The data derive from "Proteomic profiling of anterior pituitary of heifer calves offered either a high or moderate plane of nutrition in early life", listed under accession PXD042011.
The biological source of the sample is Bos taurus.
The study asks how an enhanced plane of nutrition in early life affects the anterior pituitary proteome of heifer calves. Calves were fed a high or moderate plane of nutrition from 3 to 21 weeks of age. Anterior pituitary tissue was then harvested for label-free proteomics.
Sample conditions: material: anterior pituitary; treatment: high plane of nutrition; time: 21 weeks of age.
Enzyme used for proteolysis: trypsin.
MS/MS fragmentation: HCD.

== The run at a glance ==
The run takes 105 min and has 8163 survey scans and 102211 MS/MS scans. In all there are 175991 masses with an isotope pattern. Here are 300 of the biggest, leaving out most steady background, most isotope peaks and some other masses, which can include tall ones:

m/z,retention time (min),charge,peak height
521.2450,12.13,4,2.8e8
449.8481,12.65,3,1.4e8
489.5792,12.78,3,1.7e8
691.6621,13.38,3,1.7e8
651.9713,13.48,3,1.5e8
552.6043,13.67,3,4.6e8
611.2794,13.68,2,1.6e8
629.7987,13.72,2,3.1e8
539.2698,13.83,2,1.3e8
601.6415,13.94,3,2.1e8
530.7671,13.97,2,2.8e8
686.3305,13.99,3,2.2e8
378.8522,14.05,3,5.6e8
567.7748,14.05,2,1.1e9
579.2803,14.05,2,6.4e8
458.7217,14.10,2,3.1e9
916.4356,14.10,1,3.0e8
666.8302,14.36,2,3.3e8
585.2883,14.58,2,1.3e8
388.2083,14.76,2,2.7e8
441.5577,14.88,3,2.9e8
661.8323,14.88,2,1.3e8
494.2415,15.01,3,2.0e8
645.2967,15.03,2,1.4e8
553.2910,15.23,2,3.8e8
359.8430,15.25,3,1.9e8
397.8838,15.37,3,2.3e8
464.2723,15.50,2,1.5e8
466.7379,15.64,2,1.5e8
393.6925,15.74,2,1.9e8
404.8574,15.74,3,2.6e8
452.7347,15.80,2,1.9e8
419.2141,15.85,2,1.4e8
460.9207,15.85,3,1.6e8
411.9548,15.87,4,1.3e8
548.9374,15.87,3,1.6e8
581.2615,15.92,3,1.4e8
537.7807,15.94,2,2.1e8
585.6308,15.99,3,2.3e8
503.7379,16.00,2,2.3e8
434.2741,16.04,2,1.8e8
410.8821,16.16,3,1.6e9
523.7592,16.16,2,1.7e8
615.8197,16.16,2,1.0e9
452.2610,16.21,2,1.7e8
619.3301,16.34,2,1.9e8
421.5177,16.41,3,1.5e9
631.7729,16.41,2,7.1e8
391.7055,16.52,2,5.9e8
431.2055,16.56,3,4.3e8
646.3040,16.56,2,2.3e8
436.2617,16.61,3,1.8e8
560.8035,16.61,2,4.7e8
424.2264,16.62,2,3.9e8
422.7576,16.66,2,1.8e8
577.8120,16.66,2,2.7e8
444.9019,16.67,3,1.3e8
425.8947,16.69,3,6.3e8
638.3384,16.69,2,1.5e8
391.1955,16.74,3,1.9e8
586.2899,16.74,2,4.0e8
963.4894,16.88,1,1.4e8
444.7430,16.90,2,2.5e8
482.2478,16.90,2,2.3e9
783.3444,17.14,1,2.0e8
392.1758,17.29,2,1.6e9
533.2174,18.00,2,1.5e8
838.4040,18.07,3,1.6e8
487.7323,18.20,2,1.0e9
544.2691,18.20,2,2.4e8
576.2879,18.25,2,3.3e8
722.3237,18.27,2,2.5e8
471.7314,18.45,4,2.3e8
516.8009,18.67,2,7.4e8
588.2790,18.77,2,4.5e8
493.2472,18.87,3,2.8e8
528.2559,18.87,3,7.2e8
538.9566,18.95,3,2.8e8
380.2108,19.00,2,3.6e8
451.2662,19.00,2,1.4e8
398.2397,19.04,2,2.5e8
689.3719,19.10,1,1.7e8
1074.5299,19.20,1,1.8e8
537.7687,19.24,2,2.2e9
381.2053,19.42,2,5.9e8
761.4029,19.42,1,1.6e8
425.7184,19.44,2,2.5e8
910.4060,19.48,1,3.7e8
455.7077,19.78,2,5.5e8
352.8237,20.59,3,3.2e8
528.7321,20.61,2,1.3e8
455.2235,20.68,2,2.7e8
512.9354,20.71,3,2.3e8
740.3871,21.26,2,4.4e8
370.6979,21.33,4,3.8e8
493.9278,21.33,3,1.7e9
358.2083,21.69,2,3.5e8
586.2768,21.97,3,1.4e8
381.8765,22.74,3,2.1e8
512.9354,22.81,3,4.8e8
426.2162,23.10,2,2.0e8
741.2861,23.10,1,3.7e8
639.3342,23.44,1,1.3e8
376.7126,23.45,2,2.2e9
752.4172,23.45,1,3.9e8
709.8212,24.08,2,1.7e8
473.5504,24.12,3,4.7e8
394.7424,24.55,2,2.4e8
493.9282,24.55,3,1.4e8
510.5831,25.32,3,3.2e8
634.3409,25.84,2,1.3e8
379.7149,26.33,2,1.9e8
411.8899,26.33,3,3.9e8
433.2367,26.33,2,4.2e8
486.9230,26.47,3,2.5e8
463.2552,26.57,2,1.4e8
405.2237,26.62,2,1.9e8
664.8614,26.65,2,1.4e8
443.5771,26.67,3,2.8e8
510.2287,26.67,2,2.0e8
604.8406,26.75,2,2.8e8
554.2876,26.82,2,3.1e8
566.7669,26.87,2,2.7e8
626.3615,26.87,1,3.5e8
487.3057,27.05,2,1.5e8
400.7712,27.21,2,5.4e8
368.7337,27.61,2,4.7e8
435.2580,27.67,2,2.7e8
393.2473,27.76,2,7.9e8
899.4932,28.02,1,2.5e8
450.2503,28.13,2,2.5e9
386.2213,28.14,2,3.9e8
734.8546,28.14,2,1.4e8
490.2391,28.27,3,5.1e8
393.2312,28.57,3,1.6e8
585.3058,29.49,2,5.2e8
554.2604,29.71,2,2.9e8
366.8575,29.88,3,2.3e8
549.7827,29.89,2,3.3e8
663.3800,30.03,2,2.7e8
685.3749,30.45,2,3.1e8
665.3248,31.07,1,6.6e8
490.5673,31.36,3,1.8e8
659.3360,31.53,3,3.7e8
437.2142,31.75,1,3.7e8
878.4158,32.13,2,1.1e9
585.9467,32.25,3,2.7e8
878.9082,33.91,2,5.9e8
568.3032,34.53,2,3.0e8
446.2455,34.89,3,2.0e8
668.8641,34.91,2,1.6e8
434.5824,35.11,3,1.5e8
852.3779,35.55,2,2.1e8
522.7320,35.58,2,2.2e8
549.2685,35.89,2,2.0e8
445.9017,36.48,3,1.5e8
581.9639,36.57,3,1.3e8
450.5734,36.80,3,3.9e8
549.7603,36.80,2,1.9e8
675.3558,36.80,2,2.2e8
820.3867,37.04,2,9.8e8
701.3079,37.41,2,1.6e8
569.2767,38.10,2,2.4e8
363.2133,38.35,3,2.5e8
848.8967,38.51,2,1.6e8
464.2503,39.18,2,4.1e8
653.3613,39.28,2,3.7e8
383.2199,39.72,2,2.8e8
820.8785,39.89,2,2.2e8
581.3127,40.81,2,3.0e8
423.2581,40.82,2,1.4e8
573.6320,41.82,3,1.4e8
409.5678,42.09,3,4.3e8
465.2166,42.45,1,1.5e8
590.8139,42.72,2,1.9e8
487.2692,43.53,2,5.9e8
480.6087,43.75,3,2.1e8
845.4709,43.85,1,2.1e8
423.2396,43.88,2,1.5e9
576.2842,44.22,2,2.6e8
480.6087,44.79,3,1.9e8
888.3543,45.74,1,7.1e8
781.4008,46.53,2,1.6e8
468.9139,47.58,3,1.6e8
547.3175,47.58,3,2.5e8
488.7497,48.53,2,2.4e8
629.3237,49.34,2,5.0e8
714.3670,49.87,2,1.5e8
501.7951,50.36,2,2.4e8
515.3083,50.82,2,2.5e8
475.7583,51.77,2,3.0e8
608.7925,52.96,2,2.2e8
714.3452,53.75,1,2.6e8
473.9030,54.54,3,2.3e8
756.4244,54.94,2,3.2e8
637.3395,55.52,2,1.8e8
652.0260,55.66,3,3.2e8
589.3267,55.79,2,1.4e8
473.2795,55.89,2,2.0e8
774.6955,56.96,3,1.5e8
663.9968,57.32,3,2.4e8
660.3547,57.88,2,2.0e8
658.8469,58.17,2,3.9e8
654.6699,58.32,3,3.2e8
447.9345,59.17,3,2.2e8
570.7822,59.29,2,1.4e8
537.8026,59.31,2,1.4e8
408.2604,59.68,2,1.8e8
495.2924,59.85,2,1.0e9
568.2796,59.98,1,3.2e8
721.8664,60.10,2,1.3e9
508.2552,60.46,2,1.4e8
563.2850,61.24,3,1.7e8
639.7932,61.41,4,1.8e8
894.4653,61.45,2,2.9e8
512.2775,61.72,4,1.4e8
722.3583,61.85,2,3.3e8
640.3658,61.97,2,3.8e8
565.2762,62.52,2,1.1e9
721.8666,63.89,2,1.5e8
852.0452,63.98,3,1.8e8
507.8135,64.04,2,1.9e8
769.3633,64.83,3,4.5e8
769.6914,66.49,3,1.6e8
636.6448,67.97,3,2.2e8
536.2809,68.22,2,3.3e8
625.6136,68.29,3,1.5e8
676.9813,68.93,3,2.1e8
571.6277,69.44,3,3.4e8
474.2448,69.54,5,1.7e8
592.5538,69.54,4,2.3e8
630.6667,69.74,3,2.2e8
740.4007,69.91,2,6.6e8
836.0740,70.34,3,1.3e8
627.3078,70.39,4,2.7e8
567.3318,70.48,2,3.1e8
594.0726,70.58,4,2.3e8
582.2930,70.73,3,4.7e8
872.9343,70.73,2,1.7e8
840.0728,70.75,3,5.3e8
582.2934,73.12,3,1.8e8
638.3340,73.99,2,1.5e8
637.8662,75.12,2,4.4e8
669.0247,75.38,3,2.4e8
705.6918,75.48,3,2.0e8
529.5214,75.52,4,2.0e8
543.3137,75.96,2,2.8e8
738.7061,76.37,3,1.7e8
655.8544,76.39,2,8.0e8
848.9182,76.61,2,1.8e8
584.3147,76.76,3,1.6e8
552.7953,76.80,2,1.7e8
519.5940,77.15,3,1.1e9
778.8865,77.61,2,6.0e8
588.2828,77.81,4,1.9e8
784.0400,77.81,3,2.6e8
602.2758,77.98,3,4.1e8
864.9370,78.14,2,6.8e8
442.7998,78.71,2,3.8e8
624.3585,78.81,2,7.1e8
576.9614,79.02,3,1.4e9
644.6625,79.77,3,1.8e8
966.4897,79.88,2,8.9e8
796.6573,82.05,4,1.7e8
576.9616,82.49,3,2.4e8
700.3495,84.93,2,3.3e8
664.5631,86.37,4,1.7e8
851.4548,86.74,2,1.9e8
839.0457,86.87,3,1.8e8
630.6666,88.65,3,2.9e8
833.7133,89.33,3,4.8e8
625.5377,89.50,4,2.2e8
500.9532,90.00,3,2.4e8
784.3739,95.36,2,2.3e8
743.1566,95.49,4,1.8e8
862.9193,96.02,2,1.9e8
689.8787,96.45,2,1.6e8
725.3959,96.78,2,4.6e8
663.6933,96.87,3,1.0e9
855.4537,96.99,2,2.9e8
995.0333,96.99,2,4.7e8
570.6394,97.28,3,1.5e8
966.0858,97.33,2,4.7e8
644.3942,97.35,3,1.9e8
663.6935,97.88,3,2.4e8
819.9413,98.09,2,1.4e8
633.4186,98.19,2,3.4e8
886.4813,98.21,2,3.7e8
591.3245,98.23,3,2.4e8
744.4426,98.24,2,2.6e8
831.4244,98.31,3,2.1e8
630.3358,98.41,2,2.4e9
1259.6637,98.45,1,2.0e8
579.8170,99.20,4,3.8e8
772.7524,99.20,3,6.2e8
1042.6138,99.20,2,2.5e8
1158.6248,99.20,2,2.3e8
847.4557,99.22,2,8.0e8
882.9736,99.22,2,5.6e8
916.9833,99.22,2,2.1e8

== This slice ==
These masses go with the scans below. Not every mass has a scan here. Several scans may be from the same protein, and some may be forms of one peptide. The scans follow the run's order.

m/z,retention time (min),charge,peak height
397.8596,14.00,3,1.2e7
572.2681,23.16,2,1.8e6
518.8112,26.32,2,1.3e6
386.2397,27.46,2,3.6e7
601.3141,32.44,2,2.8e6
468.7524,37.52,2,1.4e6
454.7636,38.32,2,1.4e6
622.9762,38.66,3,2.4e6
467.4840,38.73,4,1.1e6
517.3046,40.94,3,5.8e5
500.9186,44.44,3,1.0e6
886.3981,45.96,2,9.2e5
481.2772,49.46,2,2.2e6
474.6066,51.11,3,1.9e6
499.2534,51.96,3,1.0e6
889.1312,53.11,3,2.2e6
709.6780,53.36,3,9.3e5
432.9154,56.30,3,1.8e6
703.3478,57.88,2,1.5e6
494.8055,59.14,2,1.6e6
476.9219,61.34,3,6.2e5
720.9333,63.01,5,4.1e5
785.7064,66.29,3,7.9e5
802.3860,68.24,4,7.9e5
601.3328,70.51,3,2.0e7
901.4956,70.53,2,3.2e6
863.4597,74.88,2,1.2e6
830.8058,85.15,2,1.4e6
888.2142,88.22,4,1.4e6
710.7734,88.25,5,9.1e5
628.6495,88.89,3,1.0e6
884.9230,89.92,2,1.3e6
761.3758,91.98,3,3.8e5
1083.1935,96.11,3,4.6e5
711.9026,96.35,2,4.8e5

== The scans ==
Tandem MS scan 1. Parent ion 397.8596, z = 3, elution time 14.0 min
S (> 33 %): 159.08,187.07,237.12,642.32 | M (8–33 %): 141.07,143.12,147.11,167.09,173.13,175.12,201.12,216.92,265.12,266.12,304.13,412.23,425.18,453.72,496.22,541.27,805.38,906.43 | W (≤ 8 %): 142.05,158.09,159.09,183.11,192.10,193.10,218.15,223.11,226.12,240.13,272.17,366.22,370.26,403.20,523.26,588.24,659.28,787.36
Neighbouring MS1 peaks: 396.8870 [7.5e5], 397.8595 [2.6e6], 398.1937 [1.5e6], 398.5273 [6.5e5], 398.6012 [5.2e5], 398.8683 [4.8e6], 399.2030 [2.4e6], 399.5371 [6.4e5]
Suggested sequence: unassigned

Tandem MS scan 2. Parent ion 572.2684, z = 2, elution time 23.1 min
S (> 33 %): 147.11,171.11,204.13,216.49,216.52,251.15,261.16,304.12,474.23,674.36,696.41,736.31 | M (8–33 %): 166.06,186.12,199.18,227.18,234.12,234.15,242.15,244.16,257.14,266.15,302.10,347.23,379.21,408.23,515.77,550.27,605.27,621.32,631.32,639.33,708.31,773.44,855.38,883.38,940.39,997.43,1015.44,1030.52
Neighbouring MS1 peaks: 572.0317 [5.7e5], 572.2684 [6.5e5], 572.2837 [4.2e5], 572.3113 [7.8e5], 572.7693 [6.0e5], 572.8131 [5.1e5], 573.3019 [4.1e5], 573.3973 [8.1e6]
Suggested sequence: RTTDMMFGGK (firm)
Peak assignments: 147.11 y1, 204.13 y2, 261.16 y3, 408.23 y4, 474.23 b4, 605.27 b5, 736.31 b6, 883.38 b7, 940.39 b8, 997.43 b9, 186.12 y2-H2O, 708.31 a6

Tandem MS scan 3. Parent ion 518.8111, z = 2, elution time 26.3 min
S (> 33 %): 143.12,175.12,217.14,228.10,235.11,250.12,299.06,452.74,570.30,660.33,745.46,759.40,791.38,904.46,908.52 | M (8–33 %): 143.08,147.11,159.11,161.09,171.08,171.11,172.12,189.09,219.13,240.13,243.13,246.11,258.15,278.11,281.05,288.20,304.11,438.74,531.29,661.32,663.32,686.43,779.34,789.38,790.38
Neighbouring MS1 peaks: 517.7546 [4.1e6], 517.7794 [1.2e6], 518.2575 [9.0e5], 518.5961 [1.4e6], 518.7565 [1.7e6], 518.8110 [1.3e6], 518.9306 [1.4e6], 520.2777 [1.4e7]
Suggested sequence: KYGVTTLVR (fair); or KYGVTTIVR (speculative)
I/L variants: identical fragment masses.
Peak assignments for the first candidate: 175.12 y1, 745.46 y7, 908.52 y8, 531.29 b5-H2O

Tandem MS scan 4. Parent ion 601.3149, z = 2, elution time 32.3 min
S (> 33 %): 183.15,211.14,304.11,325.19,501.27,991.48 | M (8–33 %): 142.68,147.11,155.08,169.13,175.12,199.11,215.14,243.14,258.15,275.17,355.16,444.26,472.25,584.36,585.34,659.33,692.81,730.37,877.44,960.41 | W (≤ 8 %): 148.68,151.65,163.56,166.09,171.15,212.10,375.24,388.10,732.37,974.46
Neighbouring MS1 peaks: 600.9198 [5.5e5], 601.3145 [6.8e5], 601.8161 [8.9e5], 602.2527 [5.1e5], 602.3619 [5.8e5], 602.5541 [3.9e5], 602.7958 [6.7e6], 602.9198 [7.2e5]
Suggested sequence: PLNFAGTPEQK (firm)
Peak assignments: 147.11 y1, 275.17 y2, 501.27 y4, 659.33 y6, 730.37 y7, 877.44 y8, 991.48 y9, 211.14 b2, 325.19 b3, 472.25 b4, 258.15 y2-NH3, 974.46 y9-NH3, 183.15 a2, 444.26 a4, 199.11 int. TP, 355.16 int. PEQ

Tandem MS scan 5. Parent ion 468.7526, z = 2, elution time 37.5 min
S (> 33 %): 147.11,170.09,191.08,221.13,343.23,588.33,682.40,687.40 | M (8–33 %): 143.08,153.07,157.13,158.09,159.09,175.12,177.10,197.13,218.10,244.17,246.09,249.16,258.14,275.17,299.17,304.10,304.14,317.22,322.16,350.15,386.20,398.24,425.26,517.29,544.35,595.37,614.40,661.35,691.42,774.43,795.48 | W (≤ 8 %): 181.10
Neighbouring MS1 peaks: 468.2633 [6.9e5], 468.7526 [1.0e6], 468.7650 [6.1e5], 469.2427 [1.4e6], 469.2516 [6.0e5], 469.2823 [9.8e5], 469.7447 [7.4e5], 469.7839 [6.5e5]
Suggested sequence: NMFVQAVK (good)
Peak assignments: 147.11 y1, 317.22 y3, 544.35 y5, 691.42 y6, 246.09 b2, 218.10 a2
Another precursor seems to contribute: AALSGLLHR, charge 2, m/z 469.28; its peaks: 143.08 b2, 175.12 y1, 425.26 y3, 595.37 y5, 682.40 y6, 795.48 y7

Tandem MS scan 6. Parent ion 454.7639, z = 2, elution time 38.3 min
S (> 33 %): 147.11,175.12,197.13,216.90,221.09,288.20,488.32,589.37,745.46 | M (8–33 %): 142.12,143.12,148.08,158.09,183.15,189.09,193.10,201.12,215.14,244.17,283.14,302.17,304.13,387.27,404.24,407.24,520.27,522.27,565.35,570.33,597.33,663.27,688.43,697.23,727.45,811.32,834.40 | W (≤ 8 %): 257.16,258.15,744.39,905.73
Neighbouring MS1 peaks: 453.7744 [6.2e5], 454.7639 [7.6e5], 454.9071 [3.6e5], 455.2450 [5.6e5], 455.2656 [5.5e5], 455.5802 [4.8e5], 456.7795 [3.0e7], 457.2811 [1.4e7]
Suggested sequence: YGVTTLVR (fair); or YGVTTIVR (speculative)
I/L variants: identical fragment masses.
Peak assignments for the first candidate: 175.12 y1, 387.27 y3, 488.32 y4, 589.37 y5, 688.43 y6, 745.46 y7, 221.09 b2, 158.09 y1-NH3, 257.16 y2-NH3, 727.45 y7-H2O, 193.10 a2, 197.13 int. TL-H2O, 201.12 int. VT, 215.14 int. TL, 258.15 int. GVT, 302.17 int. VTT

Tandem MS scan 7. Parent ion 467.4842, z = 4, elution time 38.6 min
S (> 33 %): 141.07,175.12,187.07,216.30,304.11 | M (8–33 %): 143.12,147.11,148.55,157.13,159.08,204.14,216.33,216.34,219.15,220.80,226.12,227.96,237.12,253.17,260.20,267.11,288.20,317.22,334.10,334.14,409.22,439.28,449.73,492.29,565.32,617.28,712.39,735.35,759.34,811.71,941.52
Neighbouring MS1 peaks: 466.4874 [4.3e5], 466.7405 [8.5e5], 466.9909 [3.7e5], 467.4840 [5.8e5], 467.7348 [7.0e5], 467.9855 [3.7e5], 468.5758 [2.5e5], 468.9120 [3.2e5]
Suggested sequence: KVTYENAYGEFVGPHR (good)
Peak assignments: 175.12 y1, 409.22 y3, 565.32 y5, 712.39 y6, 449.73 y8++, 492.29 b4, 735.35 b6, 334.14 int. GEF

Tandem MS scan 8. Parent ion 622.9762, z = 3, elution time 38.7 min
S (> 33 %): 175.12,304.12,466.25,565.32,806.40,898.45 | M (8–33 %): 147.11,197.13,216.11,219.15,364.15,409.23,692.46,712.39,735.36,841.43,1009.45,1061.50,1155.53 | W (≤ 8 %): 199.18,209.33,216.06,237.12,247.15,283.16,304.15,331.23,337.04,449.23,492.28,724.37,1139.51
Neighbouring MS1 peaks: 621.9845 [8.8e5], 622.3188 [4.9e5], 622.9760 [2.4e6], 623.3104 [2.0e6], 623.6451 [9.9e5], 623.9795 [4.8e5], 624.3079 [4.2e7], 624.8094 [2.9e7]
The same neutral mass as scan 7, at another charge and at about the same time. Recurring here: scan 7's b4, b6, y1, y3, y5 and y6.
Suggested sequence: KVTYENAYGEFVGPHR (firm)
Peak assignments: 175.12 y1, 409.23 y3, 466.25 y4, 565.32 y5, 712.39 y6, 841.43 y7, 898.45 y8, 1061.50 y9, 492.28 b4, 735.36 b6, 806.40 b7, 1155.53 b10, 449.23 y4-NH3, 1009.45 b9-NH3, 219.15 int. FV-CO, 247.15 int. FV

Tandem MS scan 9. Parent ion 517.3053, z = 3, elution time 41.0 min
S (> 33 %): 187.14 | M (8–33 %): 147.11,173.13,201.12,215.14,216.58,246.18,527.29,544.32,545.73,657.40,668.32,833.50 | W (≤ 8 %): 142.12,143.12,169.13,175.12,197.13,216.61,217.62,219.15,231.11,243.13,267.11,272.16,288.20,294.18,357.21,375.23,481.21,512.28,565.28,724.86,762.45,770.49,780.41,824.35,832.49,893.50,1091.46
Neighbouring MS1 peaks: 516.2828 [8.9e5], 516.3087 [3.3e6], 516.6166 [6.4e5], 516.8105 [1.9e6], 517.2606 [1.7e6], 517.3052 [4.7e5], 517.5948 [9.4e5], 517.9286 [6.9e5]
Suggested sequence: KLMHQAALLGQALR (good)
Peak assignments: 175.12 y1, 288.20 y2, 544.32 y5, 657.40 y6, 770.49 y7, 780.41 b7, 893.50 b8, 527.29 y5-NH3

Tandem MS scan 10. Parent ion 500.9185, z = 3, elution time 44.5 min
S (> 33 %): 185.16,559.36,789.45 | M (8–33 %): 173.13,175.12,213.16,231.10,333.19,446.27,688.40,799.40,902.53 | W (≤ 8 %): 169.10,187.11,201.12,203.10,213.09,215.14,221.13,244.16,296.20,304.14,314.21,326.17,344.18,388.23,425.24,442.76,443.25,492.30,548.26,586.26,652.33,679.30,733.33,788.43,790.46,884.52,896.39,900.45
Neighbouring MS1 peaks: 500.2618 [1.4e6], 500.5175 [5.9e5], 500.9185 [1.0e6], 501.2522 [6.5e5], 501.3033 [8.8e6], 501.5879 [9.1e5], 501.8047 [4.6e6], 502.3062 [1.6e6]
Suggested sequence: HLSLGSVQMC[Carbamidomethyl]GVGR (good)
Peak assignments: 175.12 y1, 388.23 y4, 548.26 y5, 679.30 y6
Another precursor seems to contribute: VLTEIIASR, charge 2, m/z 501.30; its peaks: 213.16 b2, 314.21 b3, 333.19 y3, 443.25 b4, 446.27 y4, 559.36 y5, 688.40 y6, 789.45 y7, 902.53 y8

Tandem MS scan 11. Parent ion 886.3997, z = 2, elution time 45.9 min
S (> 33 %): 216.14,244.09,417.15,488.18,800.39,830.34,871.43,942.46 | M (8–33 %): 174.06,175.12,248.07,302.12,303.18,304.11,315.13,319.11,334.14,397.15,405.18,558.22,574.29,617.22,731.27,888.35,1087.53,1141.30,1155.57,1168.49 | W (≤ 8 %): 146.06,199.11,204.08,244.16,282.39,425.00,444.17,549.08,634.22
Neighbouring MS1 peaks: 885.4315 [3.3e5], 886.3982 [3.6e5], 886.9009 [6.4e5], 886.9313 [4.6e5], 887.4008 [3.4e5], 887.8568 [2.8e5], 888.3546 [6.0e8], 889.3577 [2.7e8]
Suggested sequence: [Acetyl]-MQDAENVAAPEAAEQR (firm)
Peak assignments: 175.12 y1, 303.18 y2, 574.29 y5, 800.39 y7, 871.43 y8, 942.46 y9, 1155.57 y11, 174.06 b1, 302.12 b2, 417.15 b3, 488.18 b4, 617.22 b5, 731.27 b6, 830.34 b7, 146.06 a1, 244.09 int. QD, 315.13 int. QDA, 444.17 int. QDAE

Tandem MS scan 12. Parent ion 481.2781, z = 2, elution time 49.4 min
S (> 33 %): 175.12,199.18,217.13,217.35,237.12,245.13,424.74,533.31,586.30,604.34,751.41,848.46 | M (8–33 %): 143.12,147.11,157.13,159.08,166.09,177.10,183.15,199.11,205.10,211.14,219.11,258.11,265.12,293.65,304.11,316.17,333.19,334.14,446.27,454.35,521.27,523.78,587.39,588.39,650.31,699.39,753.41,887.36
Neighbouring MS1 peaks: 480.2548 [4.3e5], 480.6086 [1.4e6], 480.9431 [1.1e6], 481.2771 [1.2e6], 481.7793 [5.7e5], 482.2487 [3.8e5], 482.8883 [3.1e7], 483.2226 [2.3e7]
Suggested sequence: IPFASIASR (firm)
Peak assignments: 175.12 y1, 333.19 y3, 446.27 y4, 533.31 y5, 604.34 y6, 751.41 y7, 848.46 y8, 424.74 y8++, 211.14 b2, 245.13 y2-NH3, 316.17 y3-NH3, 183.15 a2, 159.08 int. AS, 219.11 int. FA

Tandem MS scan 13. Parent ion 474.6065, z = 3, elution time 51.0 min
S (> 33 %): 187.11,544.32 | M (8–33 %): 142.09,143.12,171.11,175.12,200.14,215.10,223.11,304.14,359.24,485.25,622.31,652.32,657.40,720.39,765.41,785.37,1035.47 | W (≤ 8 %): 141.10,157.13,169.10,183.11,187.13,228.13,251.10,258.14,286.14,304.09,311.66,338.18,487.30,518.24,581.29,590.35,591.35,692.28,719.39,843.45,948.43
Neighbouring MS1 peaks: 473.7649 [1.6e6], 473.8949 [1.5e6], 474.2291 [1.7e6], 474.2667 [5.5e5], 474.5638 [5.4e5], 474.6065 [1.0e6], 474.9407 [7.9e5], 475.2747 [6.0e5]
Relative to scan 9, the neutral mass is about 128.10 Da lighter. The peaks in common include scan 9's y1, y5 and y6. Shifted by that mass: scan 9's b7 to 652.32 (b6 here), b8 to 765.41 (b7 here).
Suggested sequence: LMHQAALLGQALR (firm)
Peak assignments: 175.12 y1, 359.24 y3, 487.30 y4, 544.32 y5, 657.40 y6, 581.29 b5, 652.32 b6, 765.41 b7
Another precursor seems to contribute: DVAVSYYHFYR, charge 3, m/z 473.89; its peaks: 215.10 b2, 286.14 b3, 338.18 y2, 485.25 y3, 622.31 y4, 785.37 y5, 948.43 y6, 1035.47 y7

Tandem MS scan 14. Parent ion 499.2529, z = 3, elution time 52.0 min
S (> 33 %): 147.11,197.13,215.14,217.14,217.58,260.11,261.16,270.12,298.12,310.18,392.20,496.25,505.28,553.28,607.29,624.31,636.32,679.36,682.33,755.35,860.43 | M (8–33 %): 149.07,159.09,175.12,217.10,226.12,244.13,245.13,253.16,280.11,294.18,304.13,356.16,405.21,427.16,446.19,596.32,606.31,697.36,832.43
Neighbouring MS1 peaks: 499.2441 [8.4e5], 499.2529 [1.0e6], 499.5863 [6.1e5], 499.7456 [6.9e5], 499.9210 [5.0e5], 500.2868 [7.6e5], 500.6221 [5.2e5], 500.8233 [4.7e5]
Suggested sequence: IRYYTYMIMNK (firm)
Peak assignments: 147.11 y1, 261.16 y2, 392.20 y3, 505.28 y4, 636.32 y5, 596.32 b4, 697.36 b5, 860.43 b6, 244.13 y2-NH3, 253.16 b2-NH3, 679.36 b5-H2O, 832.43 a6

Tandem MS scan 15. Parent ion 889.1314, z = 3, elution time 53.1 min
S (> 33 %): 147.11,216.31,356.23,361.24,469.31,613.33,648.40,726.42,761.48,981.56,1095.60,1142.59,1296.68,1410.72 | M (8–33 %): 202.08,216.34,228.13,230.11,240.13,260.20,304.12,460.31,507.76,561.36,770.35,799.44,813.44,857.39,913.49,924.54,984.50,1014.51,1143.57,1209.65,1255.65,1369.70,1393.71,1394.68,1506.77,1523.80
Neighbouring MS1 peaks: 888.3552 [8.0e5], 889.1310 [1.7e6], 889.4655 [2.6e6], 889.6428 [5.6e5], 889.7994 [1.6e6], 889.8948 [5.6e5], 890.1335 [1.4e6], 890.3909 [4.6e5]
Suggested sequence: KQVLSNENTQLNSNNGYLSTVTIK (firm)
Peak assignments: 147.11 y1, 260.20 y2, 361.24 y3, 460.31 y4, 561.36 y5, 648.40 y6, 761.48 y7, 924.54 y8, 981.56 y9, 1095.60 y10, 1209.65 y11, 1296.68 y12, 1410.72 y13, 1523.80 y14, 356.23 b3, 469.31 b4, 799.44 b7, 913.49 b8, 1014.51 b9, 507.76 b9++, 1142.59 b10, 1255.65 b11, 1369.70 b12, 1393.71 y13-NH3, 1506.77 y14-NH3, 240.13 b2-NH3, 202.08 int. SN, 228.13 int. QV, 230.11 int. TQ
Another precursor seems to contribute: RLLDDISNGYDDSEEGGHTLGDSSYSYETTEK, charge 4, m/z 889.14; its peaks: 613.33 b5, 726.42 b6, 770.35 y6, 813.44 b7, 857.39 y7

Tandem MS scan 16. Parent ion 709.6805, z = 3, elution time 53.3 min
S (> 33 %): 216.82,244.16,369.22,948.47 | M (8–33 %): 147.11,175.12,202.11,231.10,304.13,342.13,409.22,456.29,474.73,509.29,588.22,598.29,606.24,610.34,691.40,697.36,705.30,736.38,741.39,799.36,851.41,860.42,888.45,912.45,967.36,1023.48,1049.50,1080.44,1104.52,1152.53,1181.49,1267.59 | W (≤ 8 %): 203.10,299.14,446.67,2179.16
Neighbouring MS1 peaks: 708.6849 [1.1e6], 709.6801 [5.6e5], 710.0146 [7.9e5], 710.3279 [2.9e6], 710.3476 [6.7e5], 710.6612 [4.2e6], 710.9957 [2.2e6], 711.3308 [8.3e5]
Suggested sequence: RSVLGNNFSEYYVNDPPR (firm)
Peak assignments: 175.12 y1, 369.22 y3, 598.29 y5, 697.36 y6, 860.42 y7, 1023.48 y8, 1152.53 y9, 456.29 b4, 741.39 b7, 888.45 b8, 1104.52 b10, 1267.59 b11, 610.34 b6-NH3

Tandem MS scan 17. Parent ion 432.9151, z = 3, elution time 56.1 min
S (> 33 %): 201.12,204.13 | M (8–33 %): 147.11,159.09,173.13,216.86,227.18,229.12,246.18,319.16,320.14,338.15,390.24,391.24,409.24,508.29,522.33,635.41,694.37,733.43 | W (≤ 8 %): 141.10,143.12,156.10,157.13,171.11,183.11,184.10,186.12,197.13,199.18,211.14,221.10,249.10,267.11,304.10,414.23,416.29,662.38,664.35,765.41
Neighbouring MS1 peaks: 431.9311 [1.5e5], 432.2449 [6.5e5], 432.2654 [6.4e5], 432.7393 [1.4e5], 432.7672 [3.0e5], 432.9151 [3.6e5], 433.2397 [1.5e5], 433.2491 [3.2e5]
Suggested sequence: no peptide assigned

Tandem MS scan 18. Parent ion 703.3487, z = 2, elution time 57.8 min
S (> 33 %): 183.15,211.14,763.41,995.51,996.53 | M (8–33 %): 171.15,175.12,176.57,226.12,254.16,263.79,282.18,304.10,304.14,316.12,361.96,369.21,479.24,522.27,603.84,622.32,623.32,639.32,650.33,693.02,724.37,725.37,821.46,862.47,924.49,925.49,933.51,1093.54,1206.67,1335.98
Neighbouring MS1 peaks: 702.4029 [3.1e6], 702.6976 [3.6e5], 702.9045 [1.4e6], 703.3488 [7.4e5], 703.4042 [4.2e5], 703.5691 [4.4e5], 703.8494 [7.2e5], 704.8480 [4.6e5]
Suggested sequence: AGPSC[Carbamidomethyl]AVLQEAFR (firm)
Peak assignments: 175.12 y1, 522.27 y4, 650.33 y5, 763.41 y6, 862.47 y7, 933.51 y8, 1093.54 y9, 639.32 y11++, 226.12 b3

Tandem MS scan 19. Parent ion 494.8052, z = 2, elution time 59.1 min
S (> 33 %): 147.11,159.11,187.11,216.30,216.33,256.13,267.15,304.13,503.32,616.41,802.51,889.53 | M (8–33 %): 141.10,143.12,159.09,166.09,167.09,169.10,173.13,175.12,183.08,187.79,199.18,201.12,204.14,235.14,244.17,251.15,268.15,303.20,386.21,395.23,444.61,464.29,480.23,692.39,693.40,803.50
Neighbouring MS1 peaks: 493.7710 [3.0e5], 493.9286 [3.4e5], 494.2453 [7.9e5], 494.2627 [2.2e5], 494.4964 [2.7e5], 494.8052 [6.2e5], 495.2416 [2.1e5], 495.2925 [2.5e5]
Suggested sequence: VSSVLSLVGK (firm)
Peak assignments: 147.11 y1, 204.14 y2, 303.20 y3, 503.32 y5, 616.41 y6, 802.51 y8, 889.53 y9, 187.11 b2, 169.10 b2-H2O, 256.13 b3-H2O, 159.11 a2, 173.13 int. LS-CO, 201.12 int. LS

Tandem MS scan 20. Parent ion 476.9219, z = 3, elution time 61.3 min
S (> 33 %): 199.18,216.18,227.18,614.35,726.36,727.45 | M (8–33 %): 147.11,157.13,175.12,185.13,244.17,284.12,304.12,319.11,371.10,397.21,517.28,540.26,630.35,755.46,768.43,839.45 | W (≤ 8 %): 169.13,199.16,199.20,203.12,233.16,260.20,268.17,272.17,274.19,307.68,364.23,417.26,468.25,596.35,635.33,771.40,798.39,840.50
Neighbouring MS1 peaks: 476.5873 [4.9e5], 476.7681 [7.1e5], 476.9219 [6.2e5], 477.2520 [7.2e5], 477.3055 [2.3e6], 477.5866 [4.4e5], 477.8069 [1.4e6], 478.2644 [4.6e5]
Suggested sequence: RFLMSYLNEVR at M+1 (good)
Peak assignments: 175.12 y1, 274.19 y2, 517.28 y4, 630.35 y5, 417.26 b3, 635.33 b5, 798.39 b6

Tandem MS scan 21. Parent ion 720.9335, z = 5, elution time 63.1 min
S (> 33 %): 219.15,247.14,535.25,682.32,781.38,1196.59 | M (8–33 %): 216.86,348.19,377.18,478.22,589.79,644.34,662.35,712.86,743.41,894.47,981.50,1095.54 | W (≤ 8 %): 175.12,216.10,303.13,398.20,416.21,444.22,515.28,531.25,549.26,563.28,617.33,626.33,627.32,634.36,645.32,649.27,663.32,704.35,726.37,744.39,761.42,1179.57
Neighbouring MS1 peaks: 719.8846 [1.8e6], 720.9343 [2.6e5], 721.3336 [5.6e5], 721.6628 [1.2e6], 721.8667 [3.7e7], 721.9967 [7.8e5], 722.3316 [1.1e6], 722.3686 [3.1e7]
Suggested sequence: unidentified
A peptide near this m/z would explain some peaks: VFTNSLVFGTSDR, charge 2, m/z 721.87; its peaks: 175.12 y1, 247.14 b2, 348.19 b3, 377.18 y3, 478.22 y4, 535.25 y5, 549.26 b5, 662.35 b6, 682.32 y6, 761.42 b7, 781.38 y7, 894.47 y8, 981.50 y9, 1095.54 y10, 1196.59 y11

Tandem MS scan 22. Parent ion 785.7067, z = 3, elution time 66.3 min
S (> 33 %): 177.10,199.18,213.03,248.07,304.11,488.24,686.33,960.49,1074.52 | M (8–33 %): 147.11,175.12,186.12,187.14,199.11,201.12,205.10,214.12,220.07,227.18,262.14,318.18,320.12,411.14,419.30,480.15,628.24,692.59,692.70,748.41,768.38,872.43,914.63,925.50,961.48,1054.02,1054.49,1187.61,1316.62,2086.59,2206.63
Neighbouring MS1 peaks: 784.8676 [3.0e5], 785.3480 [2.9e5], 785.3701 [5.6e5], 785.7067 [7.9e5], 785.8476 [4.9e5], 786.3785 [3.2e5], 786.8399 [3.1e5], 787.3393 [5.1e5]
Suggested sequence: SC[Carbamidomethyl]YSLADQLELNPDFSRPNK at M+1 (good)
Peak assignments: 147.11 y1, 748.41 y6, 960.49 y8, 1074.52 y9, 1187.61 y10, 872.43 y15++, 1054.02 y18++, 248.07 b2, 411.14 b3, 480.15 b4-H2O, 220.07 a2

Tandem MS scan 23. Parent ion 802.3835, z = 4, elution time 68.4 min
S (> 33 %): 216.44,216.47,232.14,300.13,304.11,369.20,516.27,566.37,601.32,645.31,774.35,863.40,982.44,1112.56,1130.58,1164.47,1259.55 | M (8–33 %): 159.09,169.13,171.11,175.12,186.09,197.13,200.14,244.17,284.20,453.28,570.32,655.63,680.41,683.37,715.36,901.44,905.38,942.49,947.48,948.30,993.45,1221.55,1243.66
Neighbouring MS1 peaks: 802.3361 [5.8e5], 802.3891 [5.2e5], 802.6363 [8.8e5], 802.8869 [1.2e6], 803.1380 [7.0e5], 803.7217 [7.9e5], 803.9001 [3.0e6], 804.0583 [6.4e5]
Suggested sequence: KPNIINFDTSLPTSHTYLGSDMEEFHGR (firm)
Peak assignments: 175.12 y1, 232.14 y2, 369.20 y3, 516.27 y4, 645.31 y5, 774.35 y6, 905.38 y7, 1164.47 y10, 982.44 y17++, 453.28 b4, 566.37 b5, 680.41 b6, 942.49 b8, 1130.58 b10, 1243.66 b11, 1259.55 y11-H2O, 1112.56 b10-H2O, 171.11 int. LG

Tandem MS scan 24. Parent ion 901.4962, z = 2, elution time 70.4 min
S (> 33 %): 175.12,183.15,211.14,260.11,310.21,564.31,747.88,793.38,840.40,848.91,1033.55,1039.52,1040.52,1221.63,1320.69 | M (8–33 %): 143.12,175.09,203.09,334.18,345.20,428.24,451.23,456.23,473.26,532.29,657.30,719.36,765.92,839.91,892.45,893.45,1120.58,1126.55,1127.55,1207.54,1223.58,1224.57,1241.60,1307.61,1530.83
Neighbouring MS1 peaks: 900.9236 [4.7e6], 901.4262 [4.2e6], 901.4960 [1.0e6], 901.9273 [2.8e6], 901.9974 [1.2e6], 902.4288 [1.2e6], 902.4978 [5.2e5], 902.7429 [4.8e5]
Suggested sequence: TGIPIVTSPYQIHFTK (good)
Peak assignments: 532.29 y4, 1033.55 y8, 1120.58 y9, 1221.63 y10, 1320.69 y11, 1530.83 y13, 765.92 y13++

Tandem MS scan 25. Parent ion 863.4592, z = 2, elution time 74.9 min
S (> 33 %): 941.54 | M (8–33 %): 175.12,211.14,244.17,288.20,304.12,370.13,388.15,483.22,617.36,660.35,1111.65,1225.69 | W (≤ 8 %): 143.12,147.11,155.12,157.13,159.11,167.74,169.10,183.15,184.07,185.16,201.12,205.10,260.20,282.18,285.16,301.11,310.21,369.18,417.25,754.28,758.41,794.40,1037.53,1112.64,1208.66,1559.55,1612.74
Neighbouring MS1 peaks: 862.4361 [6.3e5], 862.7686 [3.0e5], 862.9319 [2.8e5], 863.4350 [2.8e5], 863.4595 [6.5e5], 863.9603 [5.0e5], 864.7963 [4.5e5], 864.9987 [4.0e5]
Suggested sequence: DANSINGIPNITVEIR (firm)
Peak assignments: 175.12 y1, 288.20 y2, 417.25 y3, 617.36 y5, 941.54 y8, 1111.65 y10, 1225.69 y11, 301.11 b3, 388.15 b4, 1208.66 y11-NH3, 370.13 b4-H2O, 483.22 b5-H2O, 183.15 int. IP-CO, 201.12 int. SI, 211.14 int. IP, 285.16 int. ING

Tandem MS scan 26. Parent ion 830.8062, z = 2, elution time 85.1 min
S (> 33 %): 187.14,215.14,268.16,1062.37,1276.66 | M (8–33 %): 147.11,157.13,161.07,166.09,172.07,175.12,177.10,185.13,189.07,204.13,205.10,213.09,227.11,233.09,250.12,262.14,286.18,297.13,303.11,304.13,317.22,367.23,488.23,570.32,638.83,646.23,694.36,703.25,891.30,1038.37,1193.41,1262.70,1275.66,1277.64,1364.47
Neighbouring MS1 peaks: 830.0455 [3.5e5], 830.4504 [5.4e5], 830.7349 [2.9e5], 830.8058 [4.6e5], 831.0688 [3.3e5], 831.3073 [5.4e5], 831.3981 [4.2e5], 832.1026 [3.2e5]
Suggested sequence: DPGMGGMGGMGGGMGGGMF (good)
Peak assignments: 166.09 y1, 297.13 y2, 213.09 b2, 646.23 b7, 703.25 b8, 891.30 b10, 1062.37 b13, 1193.41 b14, 1364.47 b17, 172.07 int. GGG, 303.11 int. GMGG

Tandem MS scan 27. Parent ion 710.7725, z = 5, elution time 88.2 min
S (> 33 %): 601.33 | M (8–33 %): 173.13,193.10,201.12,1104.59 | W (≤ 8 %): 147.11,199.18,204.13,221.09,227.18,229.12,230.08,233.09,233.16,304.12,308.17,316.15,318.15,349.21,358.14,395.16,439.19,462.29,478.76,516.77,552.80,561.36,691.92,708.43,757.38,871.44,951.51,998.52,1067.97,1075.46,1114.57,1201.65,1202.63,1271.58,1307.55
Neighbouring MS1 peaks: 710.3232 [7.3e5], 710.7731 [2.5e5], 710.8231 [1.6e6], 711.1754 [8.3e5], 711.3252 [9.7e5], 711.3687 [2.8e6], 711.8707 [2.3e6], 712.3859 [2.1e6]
Suggested sequence: DNQVVQLHPSTVLDHKPEWVLYNEFVLTTK (good)
Peak assignments: 147.11 y1, 349.21 y3, 462.29 y4, 561.36 y5, 708.43 y6, 951.51 y8, 1114.57 y9, 230.08 b2, 358.14 b3, 439.19 b4-H2O

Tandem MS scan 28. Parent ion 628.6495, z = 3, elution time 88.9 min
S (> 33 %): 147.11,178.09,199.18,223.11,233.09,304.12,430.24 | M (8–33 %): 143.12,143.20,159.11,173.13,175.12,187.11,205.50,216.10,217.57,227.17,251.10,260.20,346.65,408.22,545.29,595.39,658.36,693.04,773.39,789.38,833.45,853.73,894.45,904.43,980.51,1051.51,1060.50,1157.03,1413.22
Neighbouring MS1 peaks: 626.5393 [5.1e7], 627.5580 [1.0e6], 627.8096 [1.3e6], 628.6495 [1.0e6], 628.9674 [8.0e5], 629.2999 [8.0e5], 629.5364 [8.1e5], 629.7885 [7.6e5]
Suggested sequence: KLSVEEFFMDLHNFK (firm)
Peak assignments: 147.11 y1, 408.22 y3, 545.29 y4, 658.36 y5, 773.39 y6, 904.43 y7, 1051.51 y8, 833.45 b7, 980.51 b8

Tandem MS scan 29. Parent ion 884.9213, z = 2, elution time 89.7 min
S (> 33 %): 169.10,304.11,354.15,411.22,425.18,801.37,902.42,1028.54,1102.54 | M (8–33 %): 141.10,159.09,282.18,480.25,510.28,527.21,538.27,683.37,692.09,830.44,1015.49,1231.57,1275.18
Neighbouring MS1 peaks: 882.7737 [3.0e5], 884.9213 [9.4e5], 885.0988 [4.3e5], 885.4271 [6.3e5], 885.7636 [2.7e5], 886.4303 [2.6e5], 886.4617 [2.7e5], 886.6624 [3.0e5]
Suggested sequence: C[Pyro-carbamidomethyl]IPALESITPANEDQK (tentative)
Peak assignments: 801.37 y7, 902.42 y8, 1015.49 y9, 1102.54 y10, 1231.57 y11, 354.15 b3, 425.18 b4, 538.27 b5, 510.28 a5, 141.10 int. PA-CO, 169.10 int. PA, 282.18 int. IPA, 411.22 int. PALE, 527.21 int. PANED

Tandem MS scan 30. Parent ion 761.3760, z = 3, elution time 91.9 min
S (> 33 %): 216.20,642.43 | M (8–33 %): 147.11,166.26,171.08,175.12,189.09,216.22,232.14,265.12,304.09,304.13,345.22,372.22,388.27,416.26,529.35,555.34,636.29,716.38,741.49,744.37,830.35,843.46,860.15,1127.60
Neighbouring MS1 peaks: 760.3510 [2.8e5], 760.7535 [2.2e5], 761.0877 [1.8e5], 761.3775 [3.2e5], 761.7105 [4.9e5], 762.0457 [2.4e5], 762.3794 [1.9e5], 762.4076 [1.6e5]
Suggested sequence: STDSDQTIEGEYNTVLLAIGR (good)
Peak assignments: 175.12 y1, 232.14 y2, 345.22 y3, 416.26 y4, 529.35 y5, 642.43 y6, 741.49 y7, 189.09 b2, 171.08 b2-H2O, 830.35 b8-H2O

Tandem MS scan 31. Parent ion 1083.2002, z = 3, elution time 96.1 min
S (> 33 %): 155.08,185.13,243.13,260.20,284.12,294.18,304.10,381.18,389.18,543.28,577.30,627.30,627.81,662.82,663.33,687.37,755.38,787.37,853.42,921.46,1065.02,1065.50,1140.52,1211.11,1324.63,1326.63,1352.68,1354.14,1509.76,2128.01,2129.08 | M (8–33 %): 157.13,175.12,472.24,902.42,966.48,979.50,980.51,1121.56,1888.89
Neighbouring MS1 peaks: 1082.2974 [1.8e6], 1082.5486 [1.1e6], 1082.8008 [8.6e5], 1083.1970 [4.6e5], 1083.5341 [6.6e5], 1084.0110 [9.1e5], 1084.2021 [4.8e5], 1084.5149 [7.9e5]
Suggested sequence: FNVLHWHIVDDQSFPYQSISFPELSNK (tentative)
Peak assignments: 687.37 y6, 921.46 y8, 1121.56 y10, 1509.76 y13, 755.38 y13++, 787.37 b13-H2O++

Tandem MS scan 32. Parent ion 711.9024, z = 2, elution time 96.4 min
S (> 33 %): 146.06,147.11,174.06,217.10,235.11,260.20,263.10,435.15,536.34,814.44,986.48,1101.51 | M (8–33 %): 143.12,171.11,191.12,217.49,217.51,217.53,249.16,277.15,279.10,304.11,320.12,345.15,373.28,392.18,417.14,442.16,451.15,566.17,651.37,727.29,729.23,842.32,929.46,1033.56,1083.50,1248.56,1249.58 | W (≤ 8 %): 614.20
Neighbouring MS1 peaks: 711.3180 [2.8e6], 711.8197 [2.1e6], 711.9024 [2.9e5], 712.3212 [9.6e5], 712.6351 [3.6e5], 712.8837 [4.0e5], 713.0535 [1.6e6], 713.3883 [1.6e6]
Suggested sequence: no reliable match

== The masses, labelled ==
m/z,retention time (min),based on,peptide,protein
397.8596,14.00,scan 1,unknown,-
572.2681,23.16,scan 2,RTTDMMFGGK,AHCYL2
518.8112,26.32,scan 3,KYGVTTLVR (I or L uncertain),PTP4A2
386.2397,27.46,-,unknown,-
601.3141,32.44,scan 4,PLNFAGTPEQK,HEXB
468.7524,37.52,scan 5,NMFVQAVK,DIAPH1 protein (A0ABI0P1R2)
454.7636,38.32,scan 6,YGVTTLVR (I or L uncertain),PTP4A2
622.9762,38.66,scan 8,KVTYENAYGEFVGPHR,TXNRD1
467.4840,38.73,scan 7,KVTYENAYGEFVGPHR,TXNRD1
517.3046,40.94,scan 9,KLMHQAALLGQALR,TXNRD1
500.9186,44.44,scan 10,HLSLGSVQMC[Carbamidomethyl]GVGR,AGL
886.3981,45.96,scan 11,[Acetyl]-MQDAENVAAPEAAEQR,EIF3B
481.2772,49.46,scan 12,IPFASIASR,AGL
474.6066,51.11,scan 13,LMHQAALLGQALR,TXNRD1
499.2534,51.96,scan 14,IRYYTYMIMNK,C3
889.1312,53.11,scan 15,KQVLSNENTQLNSNNGYLSTVTIK,C3
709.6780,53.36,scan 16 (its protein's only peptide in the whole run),RSVLGNNFSEYYVNDPPR,GCHFR (rests on one peptide)
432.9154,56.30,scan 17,unknown,-
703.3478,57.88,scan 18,AGPSC[Carbamidomethyl]AVLQEAFR,HEXB
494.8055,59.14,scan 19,VSSVLSLVGK,CYGB
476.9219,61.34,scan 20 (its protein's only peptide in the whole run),RFLMSYLNEVR at M+1,TGFBRAP1 (rests on one peptide)
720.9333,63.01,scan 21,unknown,-
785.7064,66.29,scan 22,SC[Carbamidomethyl]YSLADQLELNPDFSRPNK at M+1,AGL
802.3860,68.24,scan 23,KPNIINFDTSLPTSHTYLGSDMEEFHGR,CRBN
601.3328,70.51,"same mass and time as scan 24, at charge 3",TGIPIVTSPYQIHFTK,C3
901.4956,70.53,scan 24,TGIPIVTSPYQIHFTK,C3
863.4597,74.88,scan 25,DANSINGIPNITVEIR,AGL
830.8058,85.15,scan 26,DPGMGGMGGMGGGMGGGMF,HSPD1
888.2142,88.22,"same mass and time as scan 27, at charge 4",DNQVVQLHPSTVLDHKPEWVLYNEFVLTTK,DHX15
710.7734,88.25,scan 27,DNQVVQLHPSTVLDHKPEWVLYNEFVLTTK,DHX15
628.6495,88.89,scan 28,KLSVEEFFMDLHNFK,DIAPH1 protein (A0ABI0P1R2)
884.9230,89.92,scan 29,C[Pyro-carbamidomethyl]IPALESITPANEDQK (only a guess),"HSPD1, if the peptide is right"
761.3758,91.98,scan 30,STDSDQTIEGEYNTVLLAIGR,TXNRD1
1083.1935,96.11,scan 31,FNVLHWHIVDDQSFPYQSISFPELSNK (uncertain),"HEXB, if the peptide is right"
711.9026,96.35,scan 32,unknown,-

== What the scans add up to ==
- Scans 3 and 6: 2 peptides of PTP4A2 protein (PTP4A2, A6QL75). These scans cover residues 36-44 of its 167 residues.
- Scans 4 and 18: 2 peptides of Beta-hexosaminidase (HEXB, H7BWW2). These scans cover residues 67-79 and 448-458 of its 537 residues. Scan 31 may belong here too.
- Scans 5 and 28: 2 peptides of DIAPH1 protein (A0ABI0P1R2). These scans cover residues 23-45 of its 166 residues.
- Scans 7, 8, 9, 13 and 30: 4 peptides of Thioredoxin reductase 1, cytoplasmic (TXNRD1, O62768). These scans cover residues 68-81, 124-139 and 273-293 of its 499 residues.
- Scans 10, 12, 22 and 25: 4 peptides of Glycogen debranching enzyme (AGL, A0AAA9SJD1). These scans cover residues 171-190, 792-807, 890-898 and 1039-1052 of its 1579 residues.
- Scans 14, 15 and 24: 3 peptides of Complement C3 (C3, Q2UVX4). These scans cover residues 66-89, 343-358 and 485-495 of its 1661 residues.